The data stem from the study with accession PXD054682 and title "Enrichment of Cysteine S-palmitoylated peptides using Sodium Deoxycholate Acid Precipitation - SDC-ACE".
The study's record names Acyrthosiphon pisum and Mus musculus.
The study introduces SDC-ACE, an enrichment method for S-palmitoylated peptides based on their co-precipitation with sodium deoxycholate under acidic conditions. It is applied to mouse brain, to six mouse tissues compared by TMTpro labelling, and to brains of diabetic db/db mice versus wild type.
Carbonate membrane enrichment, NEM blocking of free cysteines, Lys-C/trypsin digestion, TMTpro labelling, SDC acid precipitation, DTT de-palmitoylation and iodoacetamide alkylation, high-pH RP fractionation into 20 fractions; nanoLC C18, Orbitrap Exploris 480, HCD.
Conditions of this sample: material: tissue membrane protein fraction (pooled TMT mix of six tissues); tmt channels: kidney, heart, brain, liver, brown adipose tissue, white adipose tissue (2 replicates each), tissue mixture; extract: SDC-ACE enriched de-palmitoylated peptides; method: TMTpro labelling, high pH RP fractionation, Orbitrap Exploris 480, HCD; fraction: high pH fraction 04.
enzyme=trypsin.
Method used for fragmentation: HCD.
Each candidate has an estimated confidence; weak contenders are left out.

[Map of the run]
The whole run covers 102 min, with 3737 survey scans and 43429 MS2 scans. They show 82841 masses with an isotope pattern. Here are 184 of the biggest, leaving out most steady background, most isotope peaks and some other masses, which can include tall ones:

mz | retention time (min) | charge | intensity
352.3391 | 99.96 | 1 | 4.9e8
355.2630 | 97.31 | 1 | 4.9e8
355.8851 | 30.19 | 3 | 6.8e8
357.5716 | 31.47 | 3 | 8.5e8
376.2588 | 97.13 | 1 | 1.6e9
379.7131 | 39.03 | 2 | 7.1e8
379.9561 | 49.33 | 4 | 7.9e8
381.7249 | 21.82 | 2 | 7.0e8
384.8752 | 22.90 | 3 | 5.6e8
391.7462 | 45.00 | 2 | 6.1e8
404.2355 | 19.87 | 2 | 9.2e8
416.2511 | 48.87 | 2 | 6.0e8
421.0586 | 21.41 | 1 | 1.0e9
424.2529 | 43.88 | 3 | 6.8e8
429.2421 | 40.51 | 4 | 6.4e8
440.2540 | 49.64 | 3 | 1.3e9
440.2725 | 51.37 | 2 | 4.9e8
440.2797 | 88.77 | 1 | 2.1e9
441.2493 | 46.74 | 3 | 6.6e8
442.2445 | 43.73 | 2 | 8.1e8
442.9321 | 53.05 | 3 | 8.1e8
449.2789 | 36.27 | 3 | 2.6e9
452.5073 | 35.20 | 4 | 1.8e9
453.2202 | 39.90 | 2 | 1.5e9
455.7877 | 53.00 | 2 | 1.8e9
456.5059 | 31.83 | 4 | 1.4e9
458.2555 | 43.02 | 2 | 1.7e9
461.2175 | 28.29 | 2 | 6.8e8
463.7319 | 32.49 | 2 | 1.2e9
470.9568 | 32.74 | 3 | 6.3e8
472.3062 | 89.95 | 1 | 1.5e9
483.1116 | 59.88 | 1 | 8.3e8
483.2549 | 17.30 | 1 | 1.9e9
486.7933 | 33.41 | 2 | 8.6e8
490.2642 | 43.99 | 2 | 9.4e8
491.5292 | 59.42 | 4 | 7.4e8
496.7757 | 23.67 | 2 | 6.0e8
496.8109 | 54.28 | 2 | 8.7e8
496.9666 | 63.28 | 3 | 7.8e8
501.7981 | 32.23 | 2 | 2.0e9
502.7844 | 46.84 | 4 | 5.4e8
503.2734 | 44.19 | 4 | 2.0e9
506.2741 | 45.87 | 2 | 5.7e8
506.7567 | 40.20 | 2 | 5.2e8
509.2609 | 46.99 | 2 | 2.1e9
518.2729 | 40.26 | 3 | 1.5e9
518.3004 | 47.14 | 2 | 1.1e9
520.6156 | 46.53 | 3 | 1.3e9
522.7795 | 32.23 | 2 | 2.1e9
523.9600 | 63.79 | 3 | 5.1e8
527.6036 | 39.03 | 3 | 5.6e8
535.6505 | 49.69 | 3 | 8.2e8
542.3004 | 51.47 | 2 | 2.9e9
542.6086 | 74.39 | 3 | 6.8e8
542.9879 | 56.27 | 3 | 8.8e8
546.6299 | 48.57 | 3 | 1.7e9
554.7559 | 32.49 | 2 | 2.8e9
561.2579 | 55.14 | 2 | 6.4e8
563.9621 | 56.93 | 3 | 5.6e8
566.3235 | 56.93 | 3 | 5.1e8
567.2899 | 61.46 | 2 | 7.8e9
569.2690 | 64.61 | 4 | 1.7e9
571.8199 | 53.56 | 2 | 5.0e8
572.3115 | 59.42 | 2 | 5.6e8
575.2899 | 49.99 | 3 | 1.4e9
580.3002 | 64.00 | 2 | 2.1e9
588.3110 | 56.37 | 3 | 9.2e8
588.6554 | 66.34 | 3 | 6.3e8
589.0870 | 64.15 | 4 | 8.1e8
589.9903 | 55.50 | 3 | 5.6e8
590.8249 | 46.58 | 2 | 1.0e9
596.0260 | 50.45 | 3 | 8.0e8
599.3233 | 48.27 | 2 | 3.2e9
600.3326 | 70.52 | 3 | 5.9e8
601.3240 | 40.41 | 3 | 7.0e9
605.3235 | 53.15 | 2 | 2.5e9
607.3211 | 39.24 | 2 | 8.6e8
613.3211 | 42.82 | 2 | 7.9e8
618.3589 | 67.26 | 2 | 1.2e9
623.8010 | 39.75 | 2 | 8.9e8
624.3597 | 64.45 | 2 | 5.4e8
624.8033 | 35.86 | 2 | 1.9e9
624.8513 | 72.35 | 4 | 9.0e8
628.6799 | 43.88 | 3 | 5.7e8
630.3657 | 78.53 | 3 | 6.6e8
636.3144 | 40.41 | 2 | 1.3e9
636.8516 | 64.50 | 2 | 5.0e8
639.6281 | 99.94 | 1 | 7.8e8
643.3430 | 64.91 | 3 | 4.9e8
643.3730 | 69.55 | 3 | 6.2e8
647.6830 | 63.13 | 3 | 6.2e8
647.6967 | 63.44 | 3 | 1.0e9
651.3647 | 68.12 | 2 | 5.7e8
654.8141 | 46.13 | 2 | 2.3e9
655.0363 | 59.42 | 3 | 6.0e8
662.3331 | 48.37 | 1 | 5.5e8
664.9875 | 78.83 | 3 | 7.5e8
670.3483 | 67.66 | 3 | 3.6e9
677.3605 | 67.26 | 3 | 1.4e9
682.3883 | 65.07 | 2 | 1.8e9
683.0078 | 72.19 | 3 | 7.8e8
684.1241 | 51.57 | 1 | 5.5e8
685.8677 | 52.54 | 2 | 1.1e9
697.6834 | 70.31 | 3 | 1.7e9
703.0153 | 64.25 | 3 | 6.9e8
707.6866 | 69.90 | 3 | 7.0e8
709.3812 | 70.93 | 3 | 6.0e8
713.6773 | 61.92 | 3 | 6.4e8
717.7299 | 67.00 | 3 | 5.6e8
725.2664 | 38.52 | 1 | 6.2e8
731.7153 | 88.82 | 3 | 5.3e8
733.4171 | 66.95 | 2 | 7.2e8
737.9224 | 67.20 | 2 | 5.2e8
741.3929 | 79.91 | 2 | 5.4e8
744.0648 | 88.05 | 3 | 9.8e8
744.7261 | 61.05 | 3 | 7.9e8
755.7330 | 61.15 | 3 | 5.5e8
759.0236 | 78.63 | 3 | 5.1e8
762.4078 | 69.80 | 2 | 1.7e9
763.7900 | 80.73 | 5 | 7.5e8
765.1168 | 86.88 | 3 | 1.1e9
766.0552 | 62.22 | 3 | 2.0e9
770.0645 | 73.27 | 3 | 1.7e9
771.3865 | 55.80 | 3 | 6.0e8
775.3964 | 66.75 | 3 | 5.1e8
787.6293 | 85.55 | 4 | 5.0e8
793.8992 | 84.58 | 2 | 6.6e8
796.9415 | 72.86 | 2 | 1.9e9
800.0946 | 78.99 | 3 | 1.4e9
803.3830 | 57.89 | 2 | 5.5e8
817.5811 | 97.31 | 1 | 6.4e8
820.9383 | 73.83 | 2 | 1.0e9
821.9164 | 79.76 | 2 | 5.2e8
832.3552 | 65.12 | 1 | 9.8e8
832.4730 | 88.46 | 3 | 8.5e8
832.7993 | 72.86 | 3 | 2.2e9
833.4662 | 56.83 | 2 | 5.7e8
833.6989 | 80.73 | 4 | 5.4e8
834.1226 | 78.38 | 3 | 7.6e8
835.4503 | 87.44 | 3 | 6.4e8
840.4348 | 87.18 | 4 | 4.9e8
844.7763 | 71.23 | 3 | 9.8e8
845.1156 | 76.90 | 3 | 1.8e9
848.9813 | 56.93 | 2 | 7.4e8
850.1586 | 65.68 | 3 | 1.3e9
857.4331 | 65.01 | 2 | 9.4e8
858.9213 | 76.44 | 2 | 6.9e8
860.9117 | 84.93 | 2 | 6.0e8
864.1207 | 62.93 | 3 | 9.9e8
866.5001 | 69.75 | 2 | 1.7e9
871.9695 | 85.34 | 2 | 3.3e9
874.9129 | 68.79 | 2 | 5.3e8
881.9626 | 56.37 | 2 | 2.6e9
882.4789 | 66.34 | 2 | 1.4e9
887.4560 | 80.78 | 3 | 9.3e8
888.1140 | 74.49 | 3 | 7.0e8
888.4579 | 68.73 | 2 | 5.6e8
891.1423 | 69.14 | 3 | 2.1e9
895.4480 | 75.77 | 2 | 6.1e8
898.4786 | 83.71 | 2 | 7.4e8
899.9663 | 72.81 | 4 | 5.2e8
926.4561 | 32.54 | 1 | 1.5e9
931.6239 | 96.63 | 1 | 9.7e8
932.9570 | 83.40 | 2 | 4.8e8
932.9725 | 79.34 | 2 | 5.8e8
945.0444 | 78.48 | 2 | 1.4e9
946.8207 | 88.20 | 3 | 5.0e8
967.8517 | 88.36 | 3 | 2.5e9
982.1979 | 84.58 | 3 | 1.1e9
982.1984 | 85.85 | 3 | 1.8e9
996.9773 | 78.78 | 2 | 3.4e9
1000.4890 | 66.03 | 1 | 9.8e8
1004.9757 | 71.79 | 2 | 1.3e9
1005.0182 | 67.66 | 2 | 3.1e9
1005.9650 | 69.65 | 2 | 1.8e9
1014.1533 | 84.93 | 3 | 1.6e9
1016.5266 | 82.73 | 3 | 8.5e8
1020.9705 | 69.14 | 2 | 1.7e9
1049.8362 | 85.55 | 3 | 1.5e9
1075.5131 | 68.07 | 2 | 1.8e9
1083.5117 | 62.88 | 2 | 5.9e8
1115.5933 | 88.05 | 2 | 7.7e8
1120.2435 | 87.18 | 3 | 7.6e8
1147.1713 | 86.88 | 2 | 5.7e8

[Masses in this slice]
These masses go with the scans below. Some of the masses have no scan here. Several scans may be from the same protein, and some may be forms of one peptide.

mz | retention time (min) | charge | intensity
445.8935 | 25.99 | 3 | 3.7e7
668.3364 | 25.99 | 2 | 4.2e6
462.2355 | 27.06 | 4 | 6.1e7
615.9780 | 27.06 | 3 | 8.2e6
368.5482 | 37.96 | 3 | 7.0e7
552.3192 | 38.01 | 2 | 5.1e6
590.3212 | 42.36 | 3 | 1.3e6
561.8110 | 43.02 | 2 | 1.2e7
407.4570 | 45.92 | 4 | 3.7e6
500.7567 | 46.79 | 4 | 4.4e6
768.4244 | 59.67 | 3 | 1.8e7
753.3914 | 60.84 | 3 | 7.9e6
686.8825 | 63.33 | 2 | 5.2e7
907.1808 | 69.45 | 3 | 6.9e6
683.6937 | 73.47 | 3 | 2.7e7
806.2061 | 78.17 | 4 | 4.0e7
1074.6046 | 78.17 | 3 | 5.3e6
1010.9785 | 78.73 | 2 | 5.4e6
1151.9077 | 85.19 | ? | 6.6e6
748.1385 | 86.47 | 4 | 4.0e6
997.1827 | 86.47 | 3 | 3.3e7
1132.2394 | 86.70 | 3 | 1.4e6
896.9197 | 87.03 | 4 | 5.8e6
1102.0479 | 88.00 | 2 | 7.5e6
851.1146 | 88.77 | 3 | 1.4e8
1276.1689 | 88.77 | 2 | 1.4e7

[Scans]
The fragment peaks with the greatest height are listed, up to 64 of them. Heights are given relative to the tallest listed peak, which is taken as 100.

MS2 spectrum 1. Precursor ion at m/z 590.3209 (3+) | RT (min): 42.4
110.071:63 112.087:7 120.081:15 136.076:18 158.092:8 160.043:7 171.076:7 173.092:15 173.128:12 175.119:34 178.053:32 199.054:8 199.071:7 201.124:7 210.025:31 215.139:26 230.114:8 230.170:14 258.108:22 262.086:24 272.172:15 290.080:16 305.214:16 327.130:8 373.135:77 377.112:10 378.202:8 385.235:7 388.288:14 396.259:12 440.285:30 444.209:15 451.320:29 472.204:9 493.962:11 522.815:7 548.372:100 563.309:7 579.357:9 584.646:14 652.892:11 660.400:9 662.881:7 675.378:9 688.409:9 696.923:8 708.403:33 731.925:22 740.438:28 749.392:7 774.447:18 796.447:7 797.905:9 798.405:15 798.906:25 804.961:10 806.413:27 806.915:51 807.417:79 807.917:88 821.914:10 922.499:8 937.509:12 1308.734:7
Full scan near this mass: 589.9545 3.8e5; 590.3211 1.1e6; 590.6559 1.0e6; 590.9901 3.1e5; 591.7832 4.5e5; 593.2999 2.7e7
Peak identities: y1 175.12, y10++ 740.44, a2 262.09, y10-NH3++ 731.93, whole tag 305.21, b2 290.08, imm(F) 120.08, y2 272.17, p-NH3+++ 584.65, y8-NH3++ 652.89, y10+++ 493.96, y11++ 804.96, b3 377.11, y9-NH3++ 688.41, y7-NH3++ 579.36, y1-NH3 158.09, y9++ 696.92, y6-NH3++ 522.82, imm(R-NH3) 112.09, b10++ 749.39, y11-NH3++ 796.45
Sequence: C(cam)ESAFLSK(tmtpro)RNPR, probability 70%
From: Large ribosomal subunit protein eL24 (Rpl24, Q8BP67), if the peptide is right

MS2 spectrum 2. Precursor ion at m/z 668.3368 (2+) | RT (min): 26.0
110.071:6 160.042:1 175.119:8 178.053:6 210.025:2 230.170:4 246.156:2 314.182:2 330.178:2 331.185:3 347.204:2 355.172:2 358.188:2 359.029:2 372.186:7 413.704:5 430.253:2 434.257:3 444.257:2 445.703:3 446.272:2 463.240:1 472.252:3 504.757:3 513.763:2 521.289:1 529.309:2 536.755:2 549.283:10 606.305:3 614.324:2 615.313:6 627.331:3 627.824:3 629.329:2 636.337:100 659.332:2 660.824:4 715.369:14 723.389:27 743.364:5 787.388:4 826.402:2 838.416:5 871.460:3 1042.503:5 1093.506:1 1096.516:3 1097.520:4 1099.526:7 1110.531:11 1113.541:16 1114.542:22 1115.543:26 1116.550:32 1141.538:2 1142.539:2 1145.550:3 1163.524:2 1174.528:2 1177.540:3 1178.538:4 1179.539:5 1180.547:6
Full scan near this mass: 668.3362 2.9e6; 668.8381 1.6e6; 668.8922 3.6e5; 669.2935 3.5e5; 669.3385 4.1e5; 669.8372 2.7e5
Peak identities: p-CH4SO++ 636.34, y7-CH4SO 723.39, a4 715.37, b2 549.28, y1 175.12, b4++ 372.19, imm(H) 110.07, y8-CH4SO 838.42, b4 743.36, y7 787.39, b5++ 445.70, b1 434.26, b3 606.31, y4 446.27, y2 246.16, b5-CH4SO 826.40, y3-NH3 330.18, y5-CH4SO 529.31, y3 347.20, p-H2O++ 659.33, b7-H2O++ 536.76, a2 521.29
Sequence: (tmtpro)-EDGHM(ox)VTAR, probability 90%
From: Mitochondrial amidoxime reducing component 2 (Mtarc2, Q922Q1)

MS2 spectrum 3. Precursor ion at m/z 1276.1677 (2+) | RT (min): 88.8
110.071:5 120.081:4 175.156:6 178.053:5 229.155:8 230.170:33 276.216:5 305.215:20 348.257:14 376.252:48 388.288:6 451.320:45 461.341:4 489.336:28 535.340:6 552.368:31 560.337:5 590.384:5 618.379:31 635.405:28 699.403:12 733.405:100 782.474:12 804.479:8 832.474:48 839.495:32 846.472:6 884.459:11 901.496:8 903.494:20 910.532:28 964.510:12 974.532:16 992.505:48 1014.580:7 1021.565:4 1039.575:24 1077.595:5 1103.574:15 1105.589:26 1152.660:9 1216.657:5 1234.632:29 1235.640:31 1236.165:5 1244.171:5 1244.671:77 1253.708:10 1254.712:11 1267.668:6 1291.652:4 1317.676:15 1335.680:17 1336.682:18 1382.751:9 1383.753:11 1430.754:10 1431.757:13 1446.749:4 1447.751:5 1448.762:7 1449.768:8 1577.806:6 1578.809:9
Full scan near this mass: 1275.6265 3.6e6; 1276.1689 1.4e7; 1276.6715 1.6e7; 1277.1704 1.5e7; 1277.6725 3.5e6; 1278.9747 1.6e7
Peak identities: b4 733.41, b1 376.25, b6 992.51, b5 832.47, y1 451.32, y5-CH4SO 839.50, b8 isotope 1235.64, y2 552.37, b3 618.38, b8 1234.63, y3-CH4SO 635.41, b2 489.34, y6-CH4SO 910.53, b7 1105.59, y7-CH4SO 1039.58, whole tag 305.22, y5 903.49, b9 isotope 1336.68, b9 1335.68, y6 974.53, y7 1103.57, b9-H2O 1317.68, a1 348.26, b10-H2O isotope 1431.76, y3 699.40, a6 964.51, y4-CH4SO 782.47, y10-CH4SO isotope 1383.75, y9-CH4SO isotope 1254.71, y9-CH4SO 1253.71, b10-H2O 1430.75, y8-CH4SO 1152.66, y10-CH4SO 1382.75, b11 isotope 1578.81, b10 isotope 1449.77, a5 804.48, b10 1448.76, y2-NH3 535.34, b11 1577.81, y4 846.47, a7 1077.60, p-CH4SO++ 1244.17, a3 590.38, y8 1216.66, y10 isotope 1447.75, y10 1446.75, imm(F) 120.08, a2 461.34
Sequence: (tmtpro)-ALEDVC(cam)IETIEAGFM(ox)TK(tmtpro), probability 99%
From: Isocitrate dehydrogenase [NADP] cytoplasmic (Idh1, O88844)

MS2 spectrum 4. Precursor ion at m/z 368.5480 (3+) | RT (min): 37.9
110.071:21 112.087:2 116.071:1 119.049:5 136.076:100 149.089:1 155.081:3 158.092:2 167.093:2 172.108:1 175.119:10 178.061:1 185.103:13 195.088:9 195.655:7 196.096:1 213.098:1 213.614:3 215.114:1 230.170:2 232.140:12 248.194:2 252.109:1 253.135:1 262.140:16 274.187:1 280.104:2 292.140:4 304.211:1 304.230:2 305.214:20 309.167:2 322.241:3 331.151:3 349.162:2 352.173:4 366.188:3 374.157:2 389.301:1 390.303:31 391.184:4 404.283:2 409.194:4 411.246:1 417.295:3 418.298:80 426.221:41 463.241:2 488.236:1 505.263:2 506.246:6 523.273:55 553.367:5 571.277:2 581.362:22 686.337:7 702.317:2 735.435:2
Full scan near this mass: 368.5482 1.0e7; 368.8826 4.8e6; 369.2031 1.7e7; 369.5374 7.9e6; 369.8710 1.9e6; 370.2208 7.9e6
Peak identities: imm(Y) 136.08, b1 418.30, y5 523.27, y4 426.22, a1 390.30, b2 581.36, imm(H) 110.07, whole tag 305.21, y5++ 262.14, y3++ 185.10, y2 232.14, y1 175.12, int GH 195.09, y6 686.34, y5-NH3 506.25, a2 553.37, y4-NH3 409.19, y3-NH3 352.17, int PGH 292.14, y4++ 213.61, int PG 155.08, y1-NH3 158.09, int PGHG 349.16, int GH-CO 167.09, b4 735.44, imm(R-NH3) 112.09, y2-NH3 215.11, int GHG 252.11
Sequence: (tmtpro)-IYPGHGR, probability 99%
From: Large ribosomal subunit protein eL24 (Rpl24, Q8BP67)

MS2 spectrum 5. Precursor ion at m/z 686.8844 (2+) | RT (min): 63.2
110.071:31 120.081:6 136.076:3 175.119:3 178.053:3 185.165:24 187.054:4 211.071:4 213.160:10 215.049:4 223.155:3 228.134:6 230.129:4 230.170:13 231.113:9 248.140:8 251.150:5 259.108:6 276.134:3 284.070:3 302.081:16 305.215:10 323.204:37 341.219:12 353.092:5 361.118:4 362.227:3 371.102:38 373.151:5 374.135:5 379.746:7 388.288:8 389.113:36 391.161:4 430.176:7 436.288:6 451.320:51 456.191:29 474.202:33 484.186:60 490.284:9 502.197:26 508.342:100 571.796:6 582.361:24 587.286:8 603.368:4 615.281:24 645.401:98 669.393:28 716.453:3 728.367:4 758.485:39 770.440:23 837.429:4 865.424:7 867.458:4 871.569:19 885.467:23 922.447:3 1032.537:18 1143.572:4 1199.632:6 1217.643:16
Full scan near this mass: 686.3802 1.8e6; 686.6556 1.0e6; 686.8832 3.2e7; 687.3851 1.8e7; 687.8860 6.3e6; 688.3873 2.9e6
Peak identities: y1 451.32, b3-H2O 323.20, y3 669.39, y2 582.36, a2 185.17, y4 770.44, y5 885.47, y6 1032.54, b3 341.22, b2 213.16, whole tag 305.22, imm(F) 120.08, y7-H2O++ 571.80, int QFD 391.16, y7-NH3 1143.57, y5-H2O 867.46
Sequence: LVQFDTSMK(tmtpro), probability 90%
From: Mitochondrial amidoxime reducing component 2 (Mtarc2, Q922Q1)

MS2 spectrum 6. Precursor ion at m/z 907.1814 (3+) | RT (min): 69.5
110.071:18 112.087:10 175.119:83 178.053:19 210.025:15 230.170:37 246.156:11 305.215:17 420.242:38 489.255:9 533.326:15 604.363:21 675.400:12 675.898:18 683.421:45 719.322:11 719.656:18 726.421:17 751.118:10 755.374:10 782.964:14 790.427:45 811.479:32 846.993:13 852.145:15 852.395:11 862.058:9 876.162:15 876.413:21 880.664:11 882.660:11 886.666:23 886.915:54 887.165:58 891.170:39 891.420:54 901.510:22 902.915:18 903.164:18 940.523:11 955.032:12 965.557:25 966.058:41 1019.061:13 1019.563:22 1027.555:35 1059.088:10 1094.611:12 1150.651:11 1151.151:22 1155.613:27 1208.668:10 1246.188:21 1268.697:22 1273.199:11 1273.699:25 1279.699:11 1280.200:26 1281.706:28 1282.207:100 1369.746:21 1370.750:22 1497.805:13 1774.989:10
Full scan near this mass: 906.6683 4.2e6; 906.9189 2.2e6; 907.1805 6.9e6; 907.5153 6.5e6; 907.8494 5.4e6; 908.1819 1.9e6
Peak identities: y1 175.12, y6 683.42, b5 790.43, y14++ isotope 966.06, b1 420.24, y9 1027.56, y7 811.48, y10 1155.61, y14++ 965.56, p-NH3+++ 901.51, b13++ isotope 1019.56, y18++ isotope 1151.15, y11 1268.70, y12 isotope 1370.75, y12 1369.75, b3 604.36, b7++ 675.90, whole tag 305.22, b8++ 726.42, b2 533.33, b9++ 782.96, b13++ 1019.06, b10++ 846.99, y13 1497.81, b12++ 955.03, b4 675.40, y8 940.52, y2 246.16, y18++ 1150.65, imm(R-NH3) 112.09
Sequence: (tmtpro)-DLAADK(tmtpro)QTLQSEQPLQVAR, probability 99%
From: 26S proteasome regulatory subunit 7 (Psmc2, P46471)

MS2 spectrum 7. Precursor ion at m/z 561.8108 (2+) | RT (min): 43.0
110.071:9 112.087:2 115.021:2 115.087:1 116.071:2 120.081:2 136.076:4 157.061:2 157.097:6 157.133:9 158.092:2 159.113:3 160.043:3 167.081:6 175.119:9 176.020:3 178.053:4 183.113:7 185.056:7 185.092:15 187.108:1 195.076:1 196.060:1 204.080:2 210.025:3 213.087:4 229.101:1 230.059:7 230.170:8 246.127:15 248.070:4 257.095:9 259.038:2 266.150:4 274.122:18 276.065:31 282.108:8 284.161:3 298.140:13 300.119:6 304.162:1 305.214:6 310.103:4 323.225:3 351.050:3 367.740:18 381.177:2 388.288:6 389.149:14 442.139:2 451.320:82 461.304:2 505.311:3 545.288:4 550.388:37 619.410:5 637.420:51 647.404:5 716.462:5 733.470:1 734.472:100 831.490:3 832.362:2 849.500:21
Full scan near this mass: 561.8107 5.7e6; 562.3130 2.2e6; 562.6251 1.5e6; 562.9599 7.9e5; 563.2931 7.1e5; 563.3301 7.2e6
Peak identities: y4 734.47, y1 451.32, y3 637.42, y2 550.39, int C(cam)D 276.07, y5 849.50, y4++ 367.74, b2 274.12, int PS 185.09, a2 246.13, b3 389.15, int DPS-H2O 282.11, int PS-H2O 167.08, int PS-CO 157.10, whole tag 305.21, int DPS 300.12, y4-H2O 716.46, y3-H2O 619.41, int DP 213.09, int PSV-H2O 266.15, int C(cam)D-CO 248.07, int SV-CO 159.11, y5-H2O 831.49, int PSV 284.16, int SV 187.11
Sequence: LC(cam)DPSVK(tmtpro), probability 98%
From: Mitochondrial amidoxime reducing component 2 (Mtarc2, Q922Q1) (or a close relative)

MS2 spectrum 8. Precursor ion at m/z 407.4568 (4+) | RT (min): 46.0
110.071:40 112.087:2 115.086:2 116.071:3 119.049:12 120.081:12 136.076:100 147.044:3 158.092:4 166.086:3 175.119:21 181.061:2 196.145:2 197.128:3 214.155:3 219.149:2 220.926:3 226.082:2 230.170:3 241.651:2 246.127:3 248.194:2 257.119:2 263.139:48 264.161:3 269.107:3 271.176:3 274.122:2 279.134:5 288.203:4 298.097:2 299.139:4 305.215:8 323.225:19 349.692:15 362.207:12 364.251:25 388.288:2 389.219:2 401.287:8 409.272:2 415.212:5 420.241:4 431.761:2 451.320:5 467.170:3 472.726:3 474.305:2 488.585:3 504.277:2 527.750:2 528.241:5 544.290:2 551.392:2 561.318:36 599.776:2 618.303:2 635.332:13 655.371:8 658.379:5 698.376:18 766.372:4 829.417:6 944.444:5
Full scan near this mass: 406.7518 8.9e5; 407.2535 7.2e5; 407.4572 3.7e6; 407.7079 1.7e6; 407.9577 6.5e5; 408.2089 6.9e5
Peak identities: imm(Y) 136.08, imm(H) 110.07, y4 561.32, y1 175.12, y5 698.38, y5++ 349.69, y3 401.29, whole tag 305.22, a3 655.37, y6 829.42, y8-NH3++ 528.24, y6++ 415.21, y7 944.44, y2 288.20, y1-NH3 158.09, int MH 269.11, int C(cam)L-CO 246.13, y2-NH3 271.18, y7++ 472.73, int HC(cam) 298.10, imm(R-NH3) 112.09, y8-H2O++ 527.75, y4-NH3 544.29, int C(cam)L 274.12
Sequence: (tmtpro)-YSQDMHC(cam)LIR, probability 99%
From: AP2-associated protein kinase 1 (Aak1, Q3UHJ0)

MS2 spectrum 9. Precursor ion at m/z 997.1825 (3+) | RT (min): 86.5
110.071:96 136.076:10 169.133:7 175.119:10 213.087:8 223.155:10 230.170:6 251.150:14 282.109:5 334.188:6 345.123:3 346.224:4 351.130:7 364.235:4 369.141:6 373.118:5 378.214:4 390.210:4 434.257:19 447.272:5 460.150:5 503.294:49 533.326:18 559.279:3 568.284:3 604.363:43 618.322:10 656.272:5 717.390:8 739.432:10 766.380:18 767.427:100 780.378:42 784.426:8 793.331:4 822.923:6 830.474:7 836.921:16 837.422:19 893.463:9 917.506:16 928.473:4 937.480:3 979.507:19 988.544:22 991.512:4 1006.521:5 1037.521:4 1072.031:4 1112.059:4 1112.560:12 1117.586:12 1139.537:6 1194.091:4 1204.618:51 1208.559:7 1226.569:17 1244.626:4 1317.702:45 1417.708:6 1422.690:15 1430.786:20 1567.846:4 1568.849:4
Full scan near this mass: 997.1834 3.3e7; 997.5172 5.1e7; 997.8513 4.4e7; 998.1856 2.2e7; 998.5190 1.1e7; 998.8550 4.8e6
Peak identities: b4 767.43, imm(H) 110.07, y11 1204.62, y4 503.29, y12 1317.70, b3 604.36, b11++ 780.38, y9 988.54, y13 1430.79, b1 434.26, b12++ isotope 837.42, b6 979.51, b2 533.33, b8 1226.57, b12++ 836.92, y8 917.51, b10 1422.69, int HL 251.15, y10 1117.59, imm(Y) 136.08, a4 739.43, int HL-CO 223.16, y5 618.32, y1 175.12, b13++ 893.46, y14++ 784.43, int PD 213.09, y6 717.39, b8-H2O 1208.56, y7 830.47, int PVH 334.19, b7 1139.54, int PDC(cam)S 460.15, int PDC(cam) 373.12, int PVHL 447.27, int PDC(cam)SPV 656.27, y14 isotope 1568.85, y20++ 1112.06, y14 1567.85, int HLI 364.24, y3 390.21, p-NH3+++ 991.51, int C(cam)SP 345.12
Sequence: (tmtpro)-EVAYPDC(cam)SPVHLISEASLVDLNTR, probability 99%
From: Mitochondrial amidoxime reducing component 2 (Mtarc2, Q922Q1)

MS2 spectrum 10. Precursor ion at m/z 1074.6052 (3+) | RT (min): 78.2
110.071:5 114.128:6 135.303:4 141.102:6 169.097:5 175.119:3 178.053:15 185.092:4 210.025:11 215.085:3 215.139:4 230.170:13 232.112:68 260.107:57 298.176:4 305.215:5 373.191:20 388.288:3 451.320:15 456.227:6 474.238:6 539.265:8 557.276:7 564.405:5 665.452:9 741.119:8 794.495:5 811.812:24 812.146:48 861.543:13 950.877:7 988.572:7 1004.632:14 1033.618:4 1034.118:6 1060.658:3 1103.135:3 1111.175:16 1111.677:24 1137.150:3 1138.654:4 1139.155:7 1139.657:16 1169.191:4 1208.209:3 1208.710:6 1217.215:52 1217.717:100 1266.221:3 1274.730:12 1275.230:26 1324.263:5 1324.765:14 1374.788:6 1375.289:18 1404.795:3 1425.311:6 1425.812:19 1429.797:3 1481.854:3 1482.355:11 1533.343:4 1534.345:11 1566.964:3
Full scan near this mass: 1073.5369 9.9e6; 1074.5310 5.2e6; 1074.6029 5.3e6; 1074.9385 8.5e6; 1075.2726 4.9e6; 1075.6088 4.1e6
Peak identities: y16++ isotope 1217.72, a2 232.11, b2 260.11, y16++ 1217.22, y17++ isotope 1275.23, y14++ isotope 1111.68, b3 373.19, y20++ isotope 1425.81, y19++ isotope 1375.29, y14++ 1111.18, y1 451.32, y6 1004.63, y18++ isotope 1324.77, y9++ 861.54, y17++ 1274.73, y21++ isotope 1482.36, y3 665.45, b5-H2O 557.28, y16-NH3++ 1208.71, y20++ 1425.31, y19++ 1374.79, b4 474.24, b4-H2O 456.23, whole tag 305.22, y18++ 1324.26, y2 564.41, y4 794.50, int LT 215.14, y17-NH3++ 1266.22, y21++ 1481.85, y16-H2O++ 1208.21, y13++ 1060.66
Sequence: C(cam)VLTTVDPDTGIIDRK(tmtpro)EPLETLK(tmtpro), probability 99%
From: Mitochondrial amidoxime reducing component 2 (Mtarc2, Q922Q1)

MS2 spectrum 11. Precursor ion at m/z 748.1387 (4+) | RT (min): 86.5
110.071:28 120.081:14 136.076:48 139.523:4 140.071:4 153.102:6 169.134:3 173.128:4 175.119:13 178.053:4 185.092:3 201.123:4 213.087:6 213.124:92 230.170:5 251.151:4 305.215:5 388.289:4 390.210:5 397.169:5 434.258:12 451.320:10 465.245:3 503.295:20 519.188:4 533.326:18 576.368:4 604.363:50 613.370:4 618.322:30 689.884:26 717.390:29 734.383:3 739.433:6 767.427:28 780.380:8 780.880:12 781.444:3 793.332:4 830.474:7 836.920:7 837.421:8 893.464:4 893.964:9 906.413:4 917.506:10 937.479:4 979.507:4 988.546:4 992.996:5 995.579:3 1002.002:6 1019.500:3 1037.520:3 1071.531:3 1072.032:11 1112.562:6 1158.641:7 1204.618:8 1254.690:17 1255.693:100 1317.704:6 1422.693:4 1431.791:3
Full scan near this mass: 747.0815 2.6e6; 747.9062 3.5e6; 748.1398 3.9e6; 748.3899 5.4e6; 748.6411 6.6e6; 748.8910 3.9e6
Same neutral mass as scan 9, at another charge and at about the same time. The peaks in common include scan 9's y4, y5, y6, y7, y8, y9, y11 and y12.
Peak identities: b3 604.36, imm(Y) 136.08, y5 618.32, y6 717.39, imm(H) 110.07, b4 767.43, y4 503.30, b2 533.33, y1 175.12, b11++ isotope 780.88, b1 434.26, y8 917.51, b13++ isotope 893.96, y11 1204.62, b12++ isotope 837.42, b11++ 780.38, y7 830.47, b12++ 836.92, a4 739.43, int PD 213.09, y12 1317.70, y3 390.21, whole tag 305.22, b13++ 893.46, y9 988.55, int IS-CO 173.13, int IS 201.12, a3 576.37, int HL 251.15, b10 1422.69, b6 979.51, b17-H2O++ 1071.53, int SP 185.09
Sequence: (tmtpro)-EVAYPDC(cam)SPVHLISEASLVDLNTR, probability 99%
From: Mitochondrial amidoxime reducing component 2 (Mtarc2, Q922Q1)

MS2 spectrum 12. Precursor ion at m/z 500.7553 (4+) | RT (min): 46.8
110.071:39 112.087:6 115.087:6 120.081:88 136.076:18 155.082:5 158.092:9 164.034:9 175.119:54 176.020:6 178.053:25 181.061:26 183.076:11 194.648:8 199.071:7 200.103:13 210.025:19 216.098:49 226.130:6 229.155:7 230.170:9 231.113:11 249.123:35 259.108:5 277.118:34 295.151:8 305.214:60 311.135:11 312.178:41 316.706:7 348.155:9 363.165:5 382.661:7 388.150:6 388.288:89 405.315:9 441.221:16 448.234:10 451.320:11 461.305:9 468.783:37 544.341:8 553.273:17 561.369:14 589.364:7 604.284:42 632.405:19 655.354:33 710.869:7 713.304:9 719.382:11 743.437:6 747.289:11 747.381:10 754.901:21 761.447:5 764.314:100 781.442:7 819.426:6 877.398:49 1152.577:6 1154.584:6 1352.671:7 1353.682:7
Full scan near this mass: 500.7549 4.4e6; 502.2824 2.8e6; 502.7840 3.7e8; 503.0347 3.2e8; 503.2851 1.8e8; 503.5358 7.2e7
Peak identities: y5 764.31, imm(F) 120.08, whole tag 305.21, y1 175.12, b2 216.10, y6 877.40, y4 604.28, y2 312.18, imm(H) 110.07, int FE-CO 249.12, int FE 277.12, y7++ 655.35, y9++ 754.90, int AQK(tmtpro) 632.41, imm(Y) 136.08, y3 441.22, int QK(tmtpro) 561.37, int AQ 200.10, y8++ 719.38, y5-NH3 747.29, y1-NH3 158.09, int FEA 348.16, y2-NH3 295.15, y8-NH3++ 710.87, b2-NH3 199.07, y5++ 382.66, imm(R-NH3) 112.09, y10++ 819.43, int FE-H2O 259.11, int EAQK(tmtpro) 761.45, b3 363.17
Sequence: SQFEAQK(tmtpro)IC(cam)YEHR, probability 99%
From: Isocitrate dehydrogenase [NADP] cytoplasmic (Idh1, O88844)

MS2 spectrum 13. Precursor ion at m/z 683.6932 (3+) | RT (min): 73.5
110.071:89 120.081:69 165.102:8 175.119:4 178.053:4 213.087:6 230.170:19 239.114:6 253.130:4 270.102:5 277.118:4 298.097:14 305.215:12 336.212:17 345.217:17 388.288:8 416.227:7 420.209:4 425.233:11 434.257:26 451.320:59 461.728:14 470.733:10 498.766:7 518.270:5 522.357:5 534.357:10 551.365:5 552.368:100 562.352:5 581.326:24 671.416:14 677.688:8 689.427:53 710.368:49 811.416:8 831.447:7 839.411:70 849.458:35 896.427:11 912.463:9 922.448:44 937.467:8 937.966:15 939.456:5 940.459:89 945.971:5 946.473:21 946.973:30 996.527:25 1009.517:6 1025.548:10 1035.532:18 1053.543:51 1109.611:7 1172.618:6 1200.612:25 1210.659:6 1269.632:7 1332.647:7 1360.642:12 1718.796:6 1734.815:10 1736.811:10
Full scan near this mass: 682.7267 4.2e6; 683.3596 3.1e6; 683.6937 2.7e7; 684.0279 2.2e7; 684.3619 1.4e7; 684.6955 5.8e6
Peak identities: y2 552.37, b5 940.46, imm(H) 110.07, b4 839.41, imm(F) 120.08, y1 451.32, y3 689.43, b6 1053.54, b3 710.37, b5-H2O 922.45, y4 849.46, b1 434.26, y5 996.53, b7 1200.61, b2 581.33, b6-H2O 1035.53, y3-H2O++ 336.21, y3++ 345.22, y3-H2O 671.42, int C(cam)H 298.10, whole tag 305.22, b8 1360.64, y4++ 425.23, a6 1025.55, y2-H2O 534.36, a5 912.46, a4 811.42, p-H2O+++ 677.69, y4-H2O++ 416.23, y6 1109.61, y4-H2O 831.45, y5++ 498.77, a8 1332.65, int HT 239.11, a7 1172.62, y7 1210.66, int C(cam)H-CO 270.10, int FE 277.12
Sequence: (tmtpro)-EFEETLFC(cam)HTK(tmtpro), probability 99%
From: Protein ABHD15 (Abhd15, Q5F2F2)

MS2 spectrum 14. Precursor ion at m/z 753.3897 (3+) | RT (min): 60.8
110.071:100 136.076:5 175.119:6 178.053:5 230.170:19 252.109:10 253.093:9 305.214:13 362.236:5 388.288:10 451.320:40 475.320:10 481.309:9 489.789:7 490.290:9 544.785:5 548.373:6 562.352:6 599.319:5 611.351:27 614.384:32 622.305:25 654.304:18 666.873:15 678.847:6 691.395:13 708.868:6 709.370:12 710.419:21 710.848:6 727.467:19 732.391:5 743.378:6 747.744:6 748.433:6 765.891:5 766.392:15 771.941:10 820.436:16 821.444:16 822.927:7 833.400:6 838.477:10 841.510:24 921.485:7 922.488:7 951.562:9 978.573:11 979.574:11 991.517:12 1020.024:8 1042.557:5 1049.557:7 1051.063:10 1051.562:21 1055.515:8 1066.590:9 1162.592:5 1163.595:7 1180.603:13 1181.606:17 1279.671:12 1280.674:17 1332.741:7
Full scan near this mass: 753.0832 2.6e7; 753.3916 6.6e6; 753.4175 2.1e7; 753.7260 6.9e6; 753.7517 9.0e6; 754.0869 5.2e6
Peak identities: imm(H) 110.07, y1 451.32, y2 611.35, y3 710.42, b8++ 654.30, y4-NH3 821.44, whole tag 305.21, b6-CH4SO 991.52, y4 838.48, y6 1066.59, y5 951.56, b6 1055.52, y6-NH3 1049.56, b4-CH4SO 748.43, b9++ 710.85, b2 599.32
Sequence: (tmtpro)-M(ox)FVNNEHDLQVC(cam)K(tmtpro), probability 99%
From: AP2-associated protein kinase 1 (Aak1, Q3UHJ0)

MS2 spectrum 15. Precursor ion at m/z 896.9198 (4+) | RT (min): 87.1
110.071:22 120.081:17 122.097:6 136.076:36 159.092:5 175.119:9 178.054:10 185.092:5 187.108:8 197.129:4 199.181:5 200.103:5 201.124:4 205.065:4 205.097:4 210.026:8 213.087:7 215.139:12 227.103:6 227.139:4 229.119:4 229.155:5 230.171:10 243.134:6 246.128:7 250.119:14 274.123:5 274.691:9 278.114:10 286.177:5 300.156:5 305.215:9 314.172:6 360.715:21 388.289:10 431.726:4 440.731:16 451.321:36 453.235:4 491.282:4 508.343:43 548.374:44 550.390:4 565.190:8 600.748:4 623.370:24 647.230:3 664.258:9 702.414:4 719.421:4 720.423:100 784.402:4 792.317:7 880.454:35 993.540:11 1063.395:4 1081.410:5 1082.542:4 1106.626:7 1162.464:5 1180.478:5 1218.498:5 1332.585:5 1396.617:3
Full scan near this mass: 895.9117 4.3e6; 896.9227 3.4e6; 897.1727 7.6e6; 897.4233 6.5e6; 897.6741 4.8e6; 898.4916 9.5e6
Peak identities: y4 720.42, y2 508.34, y1 451.32, imm(Y) 136.08, y5 880.45, y3 623.37, y4++ 360.72, y5++ 440.73, a2 250.12, y6 993.54, b2 278.11, whole tag 305.22, b6 664.26, b5 565.19, int SV 187.11, int IC(cam)-CO 246.13, int PD 213.09, b7 792.32, y7 1106.63, int PD-CO 185.09, b11 1180.48, int IC(cam) 274.12, int AQ 200.10, b10 1081.41, b11-H2O 1162.46, y4-H2O 702.41, y5-H2O++ 431.73, b10-H2O 1063.40, int SL 201.12, b6-NH3 647.23
Sequence: NYDGDVQSDSVAQGYGSLGMM(ox)TSVLIC(cam)PDGK(tmtpro), probability 45%; or NYDGDVQSDSVAQGYGSLGM(ox)MTSVLIC(cam)PDGK(tmtpro), probability 40%
The fragments leave the site open.
From: Isocitrate dehydrogenase [NADP] cytoplasmic (Idh1, O88844)

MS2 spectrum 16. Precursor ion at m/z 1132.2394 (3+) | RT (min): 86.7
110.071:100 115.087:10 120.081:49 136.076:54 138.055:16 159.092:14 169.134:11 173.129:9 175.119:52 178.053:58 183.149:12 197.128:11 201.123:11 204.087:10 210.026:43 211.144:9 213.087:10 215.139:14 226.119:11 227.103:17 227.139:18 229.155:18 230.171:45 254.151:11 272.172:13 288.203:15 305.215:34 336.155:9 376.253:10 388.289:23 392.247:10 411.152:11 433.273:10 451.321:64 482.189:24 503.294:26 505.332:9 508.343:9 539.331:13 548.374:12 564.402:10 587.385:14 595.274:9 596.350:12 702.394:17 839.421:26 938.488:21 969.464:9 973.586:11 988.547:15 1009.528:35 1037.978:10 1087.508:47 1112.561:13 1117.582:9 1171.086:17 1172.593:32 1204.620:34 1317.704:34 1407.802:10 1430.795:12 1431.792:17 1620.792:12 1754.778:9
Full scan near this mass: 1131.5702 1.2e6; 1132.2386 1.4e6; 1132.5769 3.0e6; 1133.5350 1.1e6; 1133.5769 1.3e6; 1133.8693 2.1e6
Against scan 11, the neutral mass is about 405.17 Da heavier. The peaks in common include scan 11's y1, y4, y9, y11 and y12. Shifted by that mass: scan 11's b1 to 839.42 (b4 here), b2 to 938.49 (b5 here), b3 to 1009.53 (b6 here), b4 to 1172.59 (b7 here).
Peak identities: imm(H) 110.07, imm(Y) 136.08, y1 175.12, b6 1009.53, y11 1204.62, y12 1317.70, whole tag 305.22, b7 1172.59, b4 839.42, y4 503.29, b5 938.49, y13 isotope 1431.79, y9 988.55, y13 1430.80, b1 433.27, y10 1117.58
Sequence: (tmtpro)-QNYEVAYPDC(cam)SPVHLISEASLVDLNTR, probability 90%
From: Mitochondrial amidoxime reducing component 2 (Mtarc2, Q922Q1)

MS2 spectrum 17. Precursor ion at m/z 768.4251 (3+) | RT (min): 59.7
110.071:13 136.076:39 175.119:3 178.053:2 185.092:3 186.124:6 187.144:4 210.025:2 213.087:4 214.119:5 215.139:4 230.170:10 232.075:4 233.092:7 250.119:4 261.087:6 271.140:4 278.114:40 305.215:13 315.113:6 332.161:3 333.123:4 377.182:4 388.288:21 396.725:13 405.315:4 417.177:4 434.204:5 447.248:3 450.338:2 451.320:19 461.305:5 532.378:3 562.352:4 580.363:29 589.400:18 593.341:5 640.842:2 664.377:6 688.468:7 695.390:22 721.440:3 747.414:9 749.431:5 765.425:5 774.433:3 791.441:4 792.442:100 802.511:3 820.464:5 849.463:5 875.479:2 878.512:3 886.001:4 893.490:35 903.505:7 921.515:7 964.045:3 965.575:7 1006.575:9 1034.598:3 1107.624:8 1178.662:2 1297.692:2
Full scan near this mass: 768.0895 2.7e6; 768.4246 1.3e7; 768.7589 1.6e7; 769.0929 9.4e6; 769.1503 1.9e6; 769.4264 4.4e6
Peak identities: y4 792.44, b2 278.11, imm(Y) 136.08, y5 893.49, y2 580.36, y3 695.39, y1 451.32, int GVK(tmtpro) 589.40, whole tag 305.22, y4++ 396.73, y6 1006.58, b11-H2O++ 747.41, y7 1107.62, int VGVK(tmtpro) 688.47, b6 965.58, int C(cam)AT-H2O 315.11, b2-NH3 261.09, int NV-CO 186.12, int K(tmtpro)C(cam)A 664.38, int GVK(tmtpro)C(cam) 749.43, int K(tmtpro)C(cam)AT 765.43, int NV 214.12, int K(tmtpro)C(cam) 593.34, b4 434.20, b3 377.18, int C(cam)AT 333.12, int C(cam)A 232.08, a2 250.12, int PD 213.09, int TI 215.14, int TI-CO 187.14, b4-NH3 417.18, int NVG 271.14, y10++ 886.00, y2-H2O 562.35, y5++ 447.25, y12++ 964.05, int VK(tmtpro) 532.38, int PD-CO 185.09, y4-H2O 774.43, b9-NH3++ 640.84, b9 1297.69, y8 1178.66, y5-H2O 875.48
Sequence: YNVGVK(tmtpro)C(cam)ATITPDEK(tmtpro), probability 99%
From: Isocitrate dehydrogenase [NADP] cytoplasmic (Idh1, O88844)

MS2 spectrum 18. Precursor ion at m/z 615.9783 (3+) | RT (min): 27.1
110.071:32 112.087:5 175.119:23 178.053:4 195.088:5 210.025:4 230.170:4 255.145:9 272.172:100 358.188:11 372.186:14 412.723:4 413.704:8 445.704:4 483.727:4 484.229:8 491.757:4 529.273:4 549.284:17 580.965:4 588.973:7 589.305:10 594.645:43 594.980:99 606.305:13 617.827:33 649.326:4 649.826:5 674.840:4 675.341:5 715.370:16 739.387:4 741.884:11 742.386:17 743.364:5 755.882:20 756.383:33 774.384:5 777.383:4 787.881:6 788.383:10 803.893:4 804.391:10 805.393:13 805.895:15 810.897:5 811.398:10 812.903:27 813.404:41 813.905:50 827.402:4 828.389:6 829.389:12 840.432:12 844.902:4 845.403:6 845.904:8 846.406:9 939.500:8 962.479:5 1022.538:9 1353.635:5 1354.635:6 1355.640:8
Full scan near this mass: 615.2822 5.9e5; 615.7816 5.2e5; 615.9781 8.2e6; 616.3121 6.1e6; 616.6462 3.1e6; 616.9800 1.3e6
Relative to scan 2, this peptide measures about 510.25 Da heavier. The peaks in common include that scan's b2, b3, b4, b4++, b5++ and y1.
Peak identities: y2 272.17, p-CH4SO+++ 594.65, imm(H) 110.07, y1 175.12, b2 549.28, a4 715.37, b4++ 372.19, b3 606.31, y7-NH3 840.43, b11++ isotope 788.38, y2-NH3 255.15, y8-NH3 939.50, b11++ 787.88, y11++ isotope 649.83, b4 743.36, imm(R-NH3) 112.09, b5++ 445.70, y6-NH3 739.39, b12-H2O++ 827.40, y11++ 649.33, y4 529.27
Sequence: (tmtpro)-EDGHM(ox)VTARQEPR, probability 99%
From: Mitochondrial amidoxime reducing component 2 (Mtarc2, Q922Q1)

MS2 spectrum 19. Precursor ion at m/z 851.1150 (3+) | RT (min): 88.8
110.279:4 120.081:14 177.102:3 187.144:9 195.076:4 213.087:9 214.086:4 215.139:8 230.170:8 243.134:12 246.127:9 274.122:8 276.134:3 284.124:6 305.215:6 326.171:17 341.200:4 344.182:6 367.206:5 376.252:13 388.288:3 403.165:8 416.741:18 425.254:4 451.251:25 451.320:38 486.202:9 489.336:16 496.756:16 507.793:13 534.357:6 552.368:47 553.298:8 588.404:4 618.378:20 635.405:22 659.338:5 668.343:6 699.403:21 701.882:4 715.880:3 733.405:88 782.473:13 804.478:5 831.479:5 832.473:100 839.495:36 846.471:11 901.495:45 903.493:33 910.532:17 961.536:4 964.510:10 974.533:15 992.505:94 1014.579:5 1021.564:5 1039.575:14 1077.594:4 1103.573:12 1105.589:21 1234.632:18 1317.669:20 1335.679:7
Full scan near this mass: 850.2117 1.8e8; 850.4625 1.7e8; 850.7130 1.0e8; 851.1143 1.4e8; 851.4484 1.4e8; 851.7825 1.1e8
Same neutral mass as scan 3, at another charge and at about the same time. Shared peaks include scan 3's b9, y1, y2, y3, y4, y5, y6 and y7.
Peak identities: b5 832.47, b6 992.51, b4 733.41, y2 552.37, y1 451.32, y5-CH4SO 839.50, y5 903.49, y3-CH4SO 635.41, y3 699.40, b7 1105.59, b9-H2O 1317.67, b3 618.38, b8 1234.63, int IET-H2O 326.17, y6-CH4SO 910.53, b2 489.34, y6 974.53, imm(F) 120.08, y7-CH4SO 1039.58, y4-CH4SO 782.47, b1 376.25, y7 1103.57, int LE 243.13, y4 846.47, a6 964.51, int TI-CO 187.14, int C(cam)I-CO 246.13, int TI 215.14, int C(cam)IE 403.17, int C(cam)I 274.12, b9 1335.68, int IET 344.18, whole tag 305.22, y2-H2O 534.36, a5 804.48, y3-H2O++ 341.20, a7 1077.59, int AGF 276.13
Sequence: (tmtpro)-ALEDVC(cam)IETIEAGFM(ox)TK(tmtpro), probability 99%
From: Isocitrate dehydrogenase [NADP] cytoplasmic (Idh1, O88844)

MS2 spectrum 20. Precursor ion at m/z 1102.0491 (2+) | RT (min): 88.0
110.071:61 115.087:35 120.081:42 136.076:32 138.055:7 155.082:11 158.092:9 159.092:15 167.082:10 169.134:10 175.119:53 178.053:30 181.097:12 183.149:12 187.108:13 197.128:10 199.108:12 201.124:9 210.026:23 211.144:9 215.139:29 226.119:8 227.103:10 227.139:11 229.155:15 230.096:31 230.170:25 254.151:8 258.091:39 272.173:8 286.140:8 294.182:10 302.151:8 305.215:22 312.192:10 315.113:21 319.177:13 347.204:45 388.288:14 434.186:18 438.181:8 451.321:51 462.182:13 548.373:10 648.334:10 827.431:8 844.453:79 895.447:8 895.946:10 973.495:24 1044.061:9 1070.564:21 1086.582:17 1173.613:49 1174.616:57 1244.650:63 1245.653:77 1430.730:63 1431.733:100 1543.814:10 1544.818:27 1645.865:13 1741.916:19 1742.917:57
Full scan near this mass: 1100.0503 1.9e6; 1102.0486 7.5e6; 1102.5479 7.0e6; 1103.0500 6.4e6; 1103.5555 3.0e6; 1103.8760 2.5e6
Peak identities: y13 isotope 1431.73, y8 844.45, y12 isotope 1245.65, y12 1244.65, y13 1430.73, y11 isotope 1174.62, y1 175.12, y11 1173.61, y3 347.20, imm(F) 120.08, y9 973.50, int GPC(cam) 315.11, y16 1741.92, a4 434.19, y10 1086.58, imm(W) 159.09, b4 462.18, y14 1543.81, int PTL 312.19, int PTL-H2O 294.18, y6 648.33, y1-NH3 158.09, b3 302.15, y8-NH3 827.43
Sequence: FGPC(cam)PTLWASLEPVSVDTAR, probability 99%
From: FH1/FH2 domain-containing protein 1 (Fhod1, Q6P9Q4)

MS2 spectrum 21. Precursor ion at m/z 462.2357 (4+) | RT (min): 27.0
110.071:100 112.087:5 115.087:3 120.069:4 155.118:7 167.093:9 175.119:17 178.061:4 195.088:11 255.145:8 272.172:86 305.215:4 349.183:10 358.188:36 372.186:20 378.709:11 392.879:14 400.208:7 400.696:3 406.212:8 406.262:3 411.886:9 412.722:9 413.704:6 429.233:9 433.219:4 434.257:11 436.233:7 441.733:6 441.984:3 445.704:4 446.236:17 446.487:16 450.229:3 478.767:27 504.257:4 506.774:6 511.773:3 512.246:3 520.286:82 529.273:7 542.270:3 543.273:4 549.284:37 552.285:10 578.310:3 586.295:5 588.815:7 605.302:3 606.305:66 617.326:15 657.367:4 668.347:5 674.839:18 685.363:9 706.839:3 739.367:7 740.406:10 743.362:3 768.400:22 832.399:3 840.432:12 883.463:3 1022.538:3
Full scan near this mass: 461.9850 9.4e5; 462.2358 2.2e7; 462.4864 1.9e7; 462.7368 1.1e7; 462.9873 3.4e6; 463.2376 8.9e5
Same neutral mass as scan 18, at another charge and at about the same time. Shared peaks include scan 18's b2, b3, b4, b4++, b5++, y1, y2 and y4.
Peak identities: imm(H) 110.07, y2 272.17, y9-CH4SO++ 520.29, b3 606.31, b2 549.28, y8++ 478.77, b4++ 372.19, y12-CH4SO++ 674.84, p-CH4SO++++ 446.24, y1 175.12, p-CH4SO++++ isotope 446.49, y7-NH3 840.43, y6++ 378.71, b1 434.26, int GH 195.09, y9++ 552.29, int GH-CO 167.09, y7++ 429.23, y2-NH3 255.15, y4 529.27, imm(R-NH3) 112.09, y5-NH3 668.35, y11+++ 433.22, b5++ 445.70, whole tag 305.22, a3 578.31, b4 743.36, y4-NH3 512.25, y12++ 706.84, a1 406.26
Sequence: (tmtpro)-EDGHM(ox)VTARQEPR, probability 99%
From: Mitochondrial amidoxime reducing component 2 (Mtarc2, Q922Q1)

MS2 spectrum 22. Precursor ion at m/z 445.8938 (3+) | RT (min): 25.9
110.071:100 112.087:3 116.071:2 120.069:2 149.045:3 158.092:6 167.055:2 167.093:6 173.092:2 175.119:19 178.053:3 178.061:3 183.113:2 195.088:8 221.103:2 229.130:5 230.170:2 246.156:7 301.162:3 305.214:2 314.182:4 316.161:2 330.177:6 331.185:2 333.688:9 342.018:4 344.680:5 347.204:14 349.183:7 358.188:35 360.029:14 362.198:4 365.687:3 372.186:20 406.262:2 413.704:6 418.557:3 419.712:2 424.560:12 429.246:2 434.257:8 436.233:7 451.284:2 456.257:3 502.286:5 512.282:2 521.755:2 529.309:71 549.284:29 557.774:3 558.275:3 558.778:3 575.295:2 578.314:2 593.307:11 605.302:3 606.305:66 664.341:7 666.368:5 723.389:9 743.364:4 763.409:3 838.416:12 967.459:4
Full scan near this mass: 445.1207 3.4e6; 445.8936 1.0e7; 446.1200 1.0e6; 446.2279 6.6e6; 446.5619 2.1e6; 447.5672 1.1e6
Same neutral mass as scan 2, in a different charge state and at about the same time. Recurring here: scan 2's b1, b2, b3, b4, b4++, y1, y2 and y3.
Peak identities: imm(H) 110.07, y5-CH4SO 529.31, b3 606.31, b2 549.28, b4++ 372.19, y1 175.12, y3 347.20, p-CH4SO+++ 424.56, y8-CH4SO 838.42, y5 593.31, y6-CH4SO++ 333.69, y7-CH4SO 723.39, int GH 195.09, b1 434.26, y2 246.16, int GH-CO 167.09, y1-NH3 158.09, y3-NH3 330.18, y6-CH4SO 666.37, y2-NH3 229.13, b4 743.36, y6++ 365.69, imm(R-NH3) 112.09, a3 578.31, int TA 173.09, y4-NH3 429.25, a1 406.26, whole tag 305.21, y5-H2O 575.30
Sequence: (tmtpro)-EDGHM(ox)VTAR, probability 99%
From: Mitochondrial amidoxime reducing component 2 (Mtarc2, Q922Q1)

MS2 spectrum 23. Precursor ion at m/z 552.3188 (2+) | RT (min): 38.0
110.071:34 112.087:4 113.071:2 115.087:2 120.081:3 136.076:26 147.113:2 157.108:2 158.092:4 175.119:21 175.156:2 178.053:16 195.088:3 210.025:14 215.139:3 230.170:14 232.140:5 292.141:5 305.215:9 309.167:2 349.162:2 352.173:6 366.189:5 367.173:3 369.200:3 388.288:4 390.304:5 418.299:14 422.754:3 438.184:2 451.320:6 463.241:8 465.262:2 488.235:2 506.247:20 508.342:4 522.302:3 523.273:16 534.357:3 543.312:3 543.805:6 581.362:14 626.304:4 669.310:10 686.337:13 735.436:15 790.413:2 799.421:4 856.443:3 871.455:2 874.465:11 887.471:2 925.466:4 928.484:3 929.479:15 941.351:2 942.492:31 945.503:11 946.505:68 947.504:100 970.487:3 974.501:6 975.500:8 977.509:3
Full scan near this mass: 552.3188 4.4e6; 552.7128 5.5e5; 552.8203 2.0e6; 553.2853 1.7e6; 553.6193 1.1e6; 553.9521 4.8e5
Same neutral mass as scan 4, at another charge and at about the same time. Shared peaks include scan 4's b1, b2, b4, y1, y2, y5 and y6.
Peak identities: imm(H) 110.07, imm(Y) 136.08, y1 175.12, y5-NH3 506.25, y5 523.27, b4 735.44, b1 418.30, b2 581.36, y6 686.34, y6-NH3 669.31, whole tag 305.22, p-NH3++ 543.81, y3-NH3 352.17, a1 390.30, int PGH 292.14, y2 232.14, imm(R-NH3) 112.09, y1-NH3 158.09, p-H2O++ 543.31, y3 369.20, int PGHG 349.16, y1-H2O 157.11, b6++ 465.26
Sequence: (tmtpro)-IYPGHGR, probability 98%
From: Large ribosomal subunit protein eL24 (Rpl24, Q8BP67)

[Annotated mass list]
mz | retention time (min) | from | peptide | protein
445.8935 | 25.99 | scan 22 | (tmtpro)-EDGHM(ox)VTAR | Mtarc2
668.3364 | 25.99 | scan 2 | (tmtpro)-EDGHM(ox)VTAR | Mtarc2
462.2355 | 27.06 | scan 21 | (tmtpro)-EDGHM(ox)VTARQEPR | Mtarc2
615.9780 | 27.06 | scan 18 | (tmtpro)-EDGHM(ox)VTARQEPR | Mtarc2
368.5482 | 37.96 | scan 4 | (tmtpro)-IYPGHGR | Rpl24
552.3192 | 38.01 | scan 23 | (tmtpro)-IYPGHGR | Rpl24
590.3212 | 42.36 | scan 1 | C(cam)ESAFLSK(tmtpro)RNPR (uncertain) | Rpl24, if the peptide is right
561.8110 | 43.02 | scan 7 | LC(cam)DPSVK(tmtpro) | Mtarc2 (or a close relative)
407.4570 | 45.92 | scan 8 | (tmtpro)-YSQDMHC(cam)LIR | Aak1
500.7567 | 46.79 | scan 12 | SQFEAQK(tmtpro)IC(cam)YEHR | Idh1
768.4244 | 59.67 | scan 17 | YNVGVK(tmtpro)C(cam)ATITPDEK(tmtpro) | Idh1
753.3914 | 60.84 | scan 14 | (tmtpro)-M(ox)FVNNEHDLQVC(cam)K(tmtpro) | Aak1
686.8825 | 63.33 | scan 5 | LVQFDTSMK(tmtpro) | Mtarc2
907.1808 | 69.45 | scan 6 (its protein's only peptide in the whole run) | (tmtpro)-DLAADK(tmtpro)QTLQSEQPLQVAR | Psmc2 (rests on one peptide)
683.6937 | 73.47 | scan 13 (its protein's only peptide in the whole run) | (tmtpro)-EFEETLFC(cam)HTK(tmtpro) | Abhd15 (rests on one peptide)
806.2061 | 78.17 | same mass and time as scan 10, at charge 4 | C(cam)VLTTVDPDTGIIDRK(tmtpro)EPLETLK(tmtpro) | Mtarc2
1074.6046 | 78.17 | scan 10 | C(cam)VLTTVDPDTGIIDRK(tmtpro)EPLETLK(tmtpro) | Mtarc2
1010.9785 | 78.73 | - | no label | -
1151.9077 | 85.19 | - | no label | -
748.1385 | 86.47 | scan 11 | (tmtpro)-EVAYPDC(cam)SPVHLISEASLVDLNTR | Mtarc2
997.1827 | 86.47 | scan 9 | (tmtpro)-EVAYPDC(cam)SPVHLISEASLVDLNTR | Mtarc2
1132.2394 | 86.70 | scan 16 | (tmtpro)-QNYEVAYPDC(cam)SPVHLISEASLVDLNTR | Mtarc2
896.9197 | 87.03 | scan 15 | NYDGDVQSDSVAQGYGSLGMM(ox)TSVLIC(cam)PDGK(tmtpro) (site uncertain) | Idh1
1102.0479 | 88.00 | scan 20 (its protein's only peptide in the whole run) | FGPC(cam)PTLWASLEPVSVDTAR | Fhod1 (rests on one peptide)
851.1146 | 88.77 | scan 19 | (tmtpro)-ALEDVC(cam)IETIEAGFM(ox)TK(tmtpro) | Idh1
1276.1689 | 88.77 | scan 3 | (tmtpro)-ALEDVC(cam)IETIEAGFM(ox)TK(tmtpro) | Idh1

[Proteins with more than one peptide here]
- Scans 2, 5, 7, 9, 10, 11, 16, 18, 21 and 22: 7 peptides of Mitochondrial amidoxime reducing component 2 (Mtarc2, Q922Q1). These scans cover residues 98-110, 179-187, 202-228, 274-296 and 300-306 of its 338 residues. 1 of the peptides could also come from a close relative.
- Scans 3, 12, 15, 17 and 19: 4 peptides of Isocitrate dehydrogenase [NADP] cytoplasmic (Idh1, O88844). These scans cover residues 67-81, 237-249, 271-301 and 358-374 of its 414 residues.
- Scans 8 and 14: 2 peptides of AP2-associated protein kinase 1 (Aak1, Q3UHJ0). These scans cover residues 76-88 and 282-291 of its 959 residues.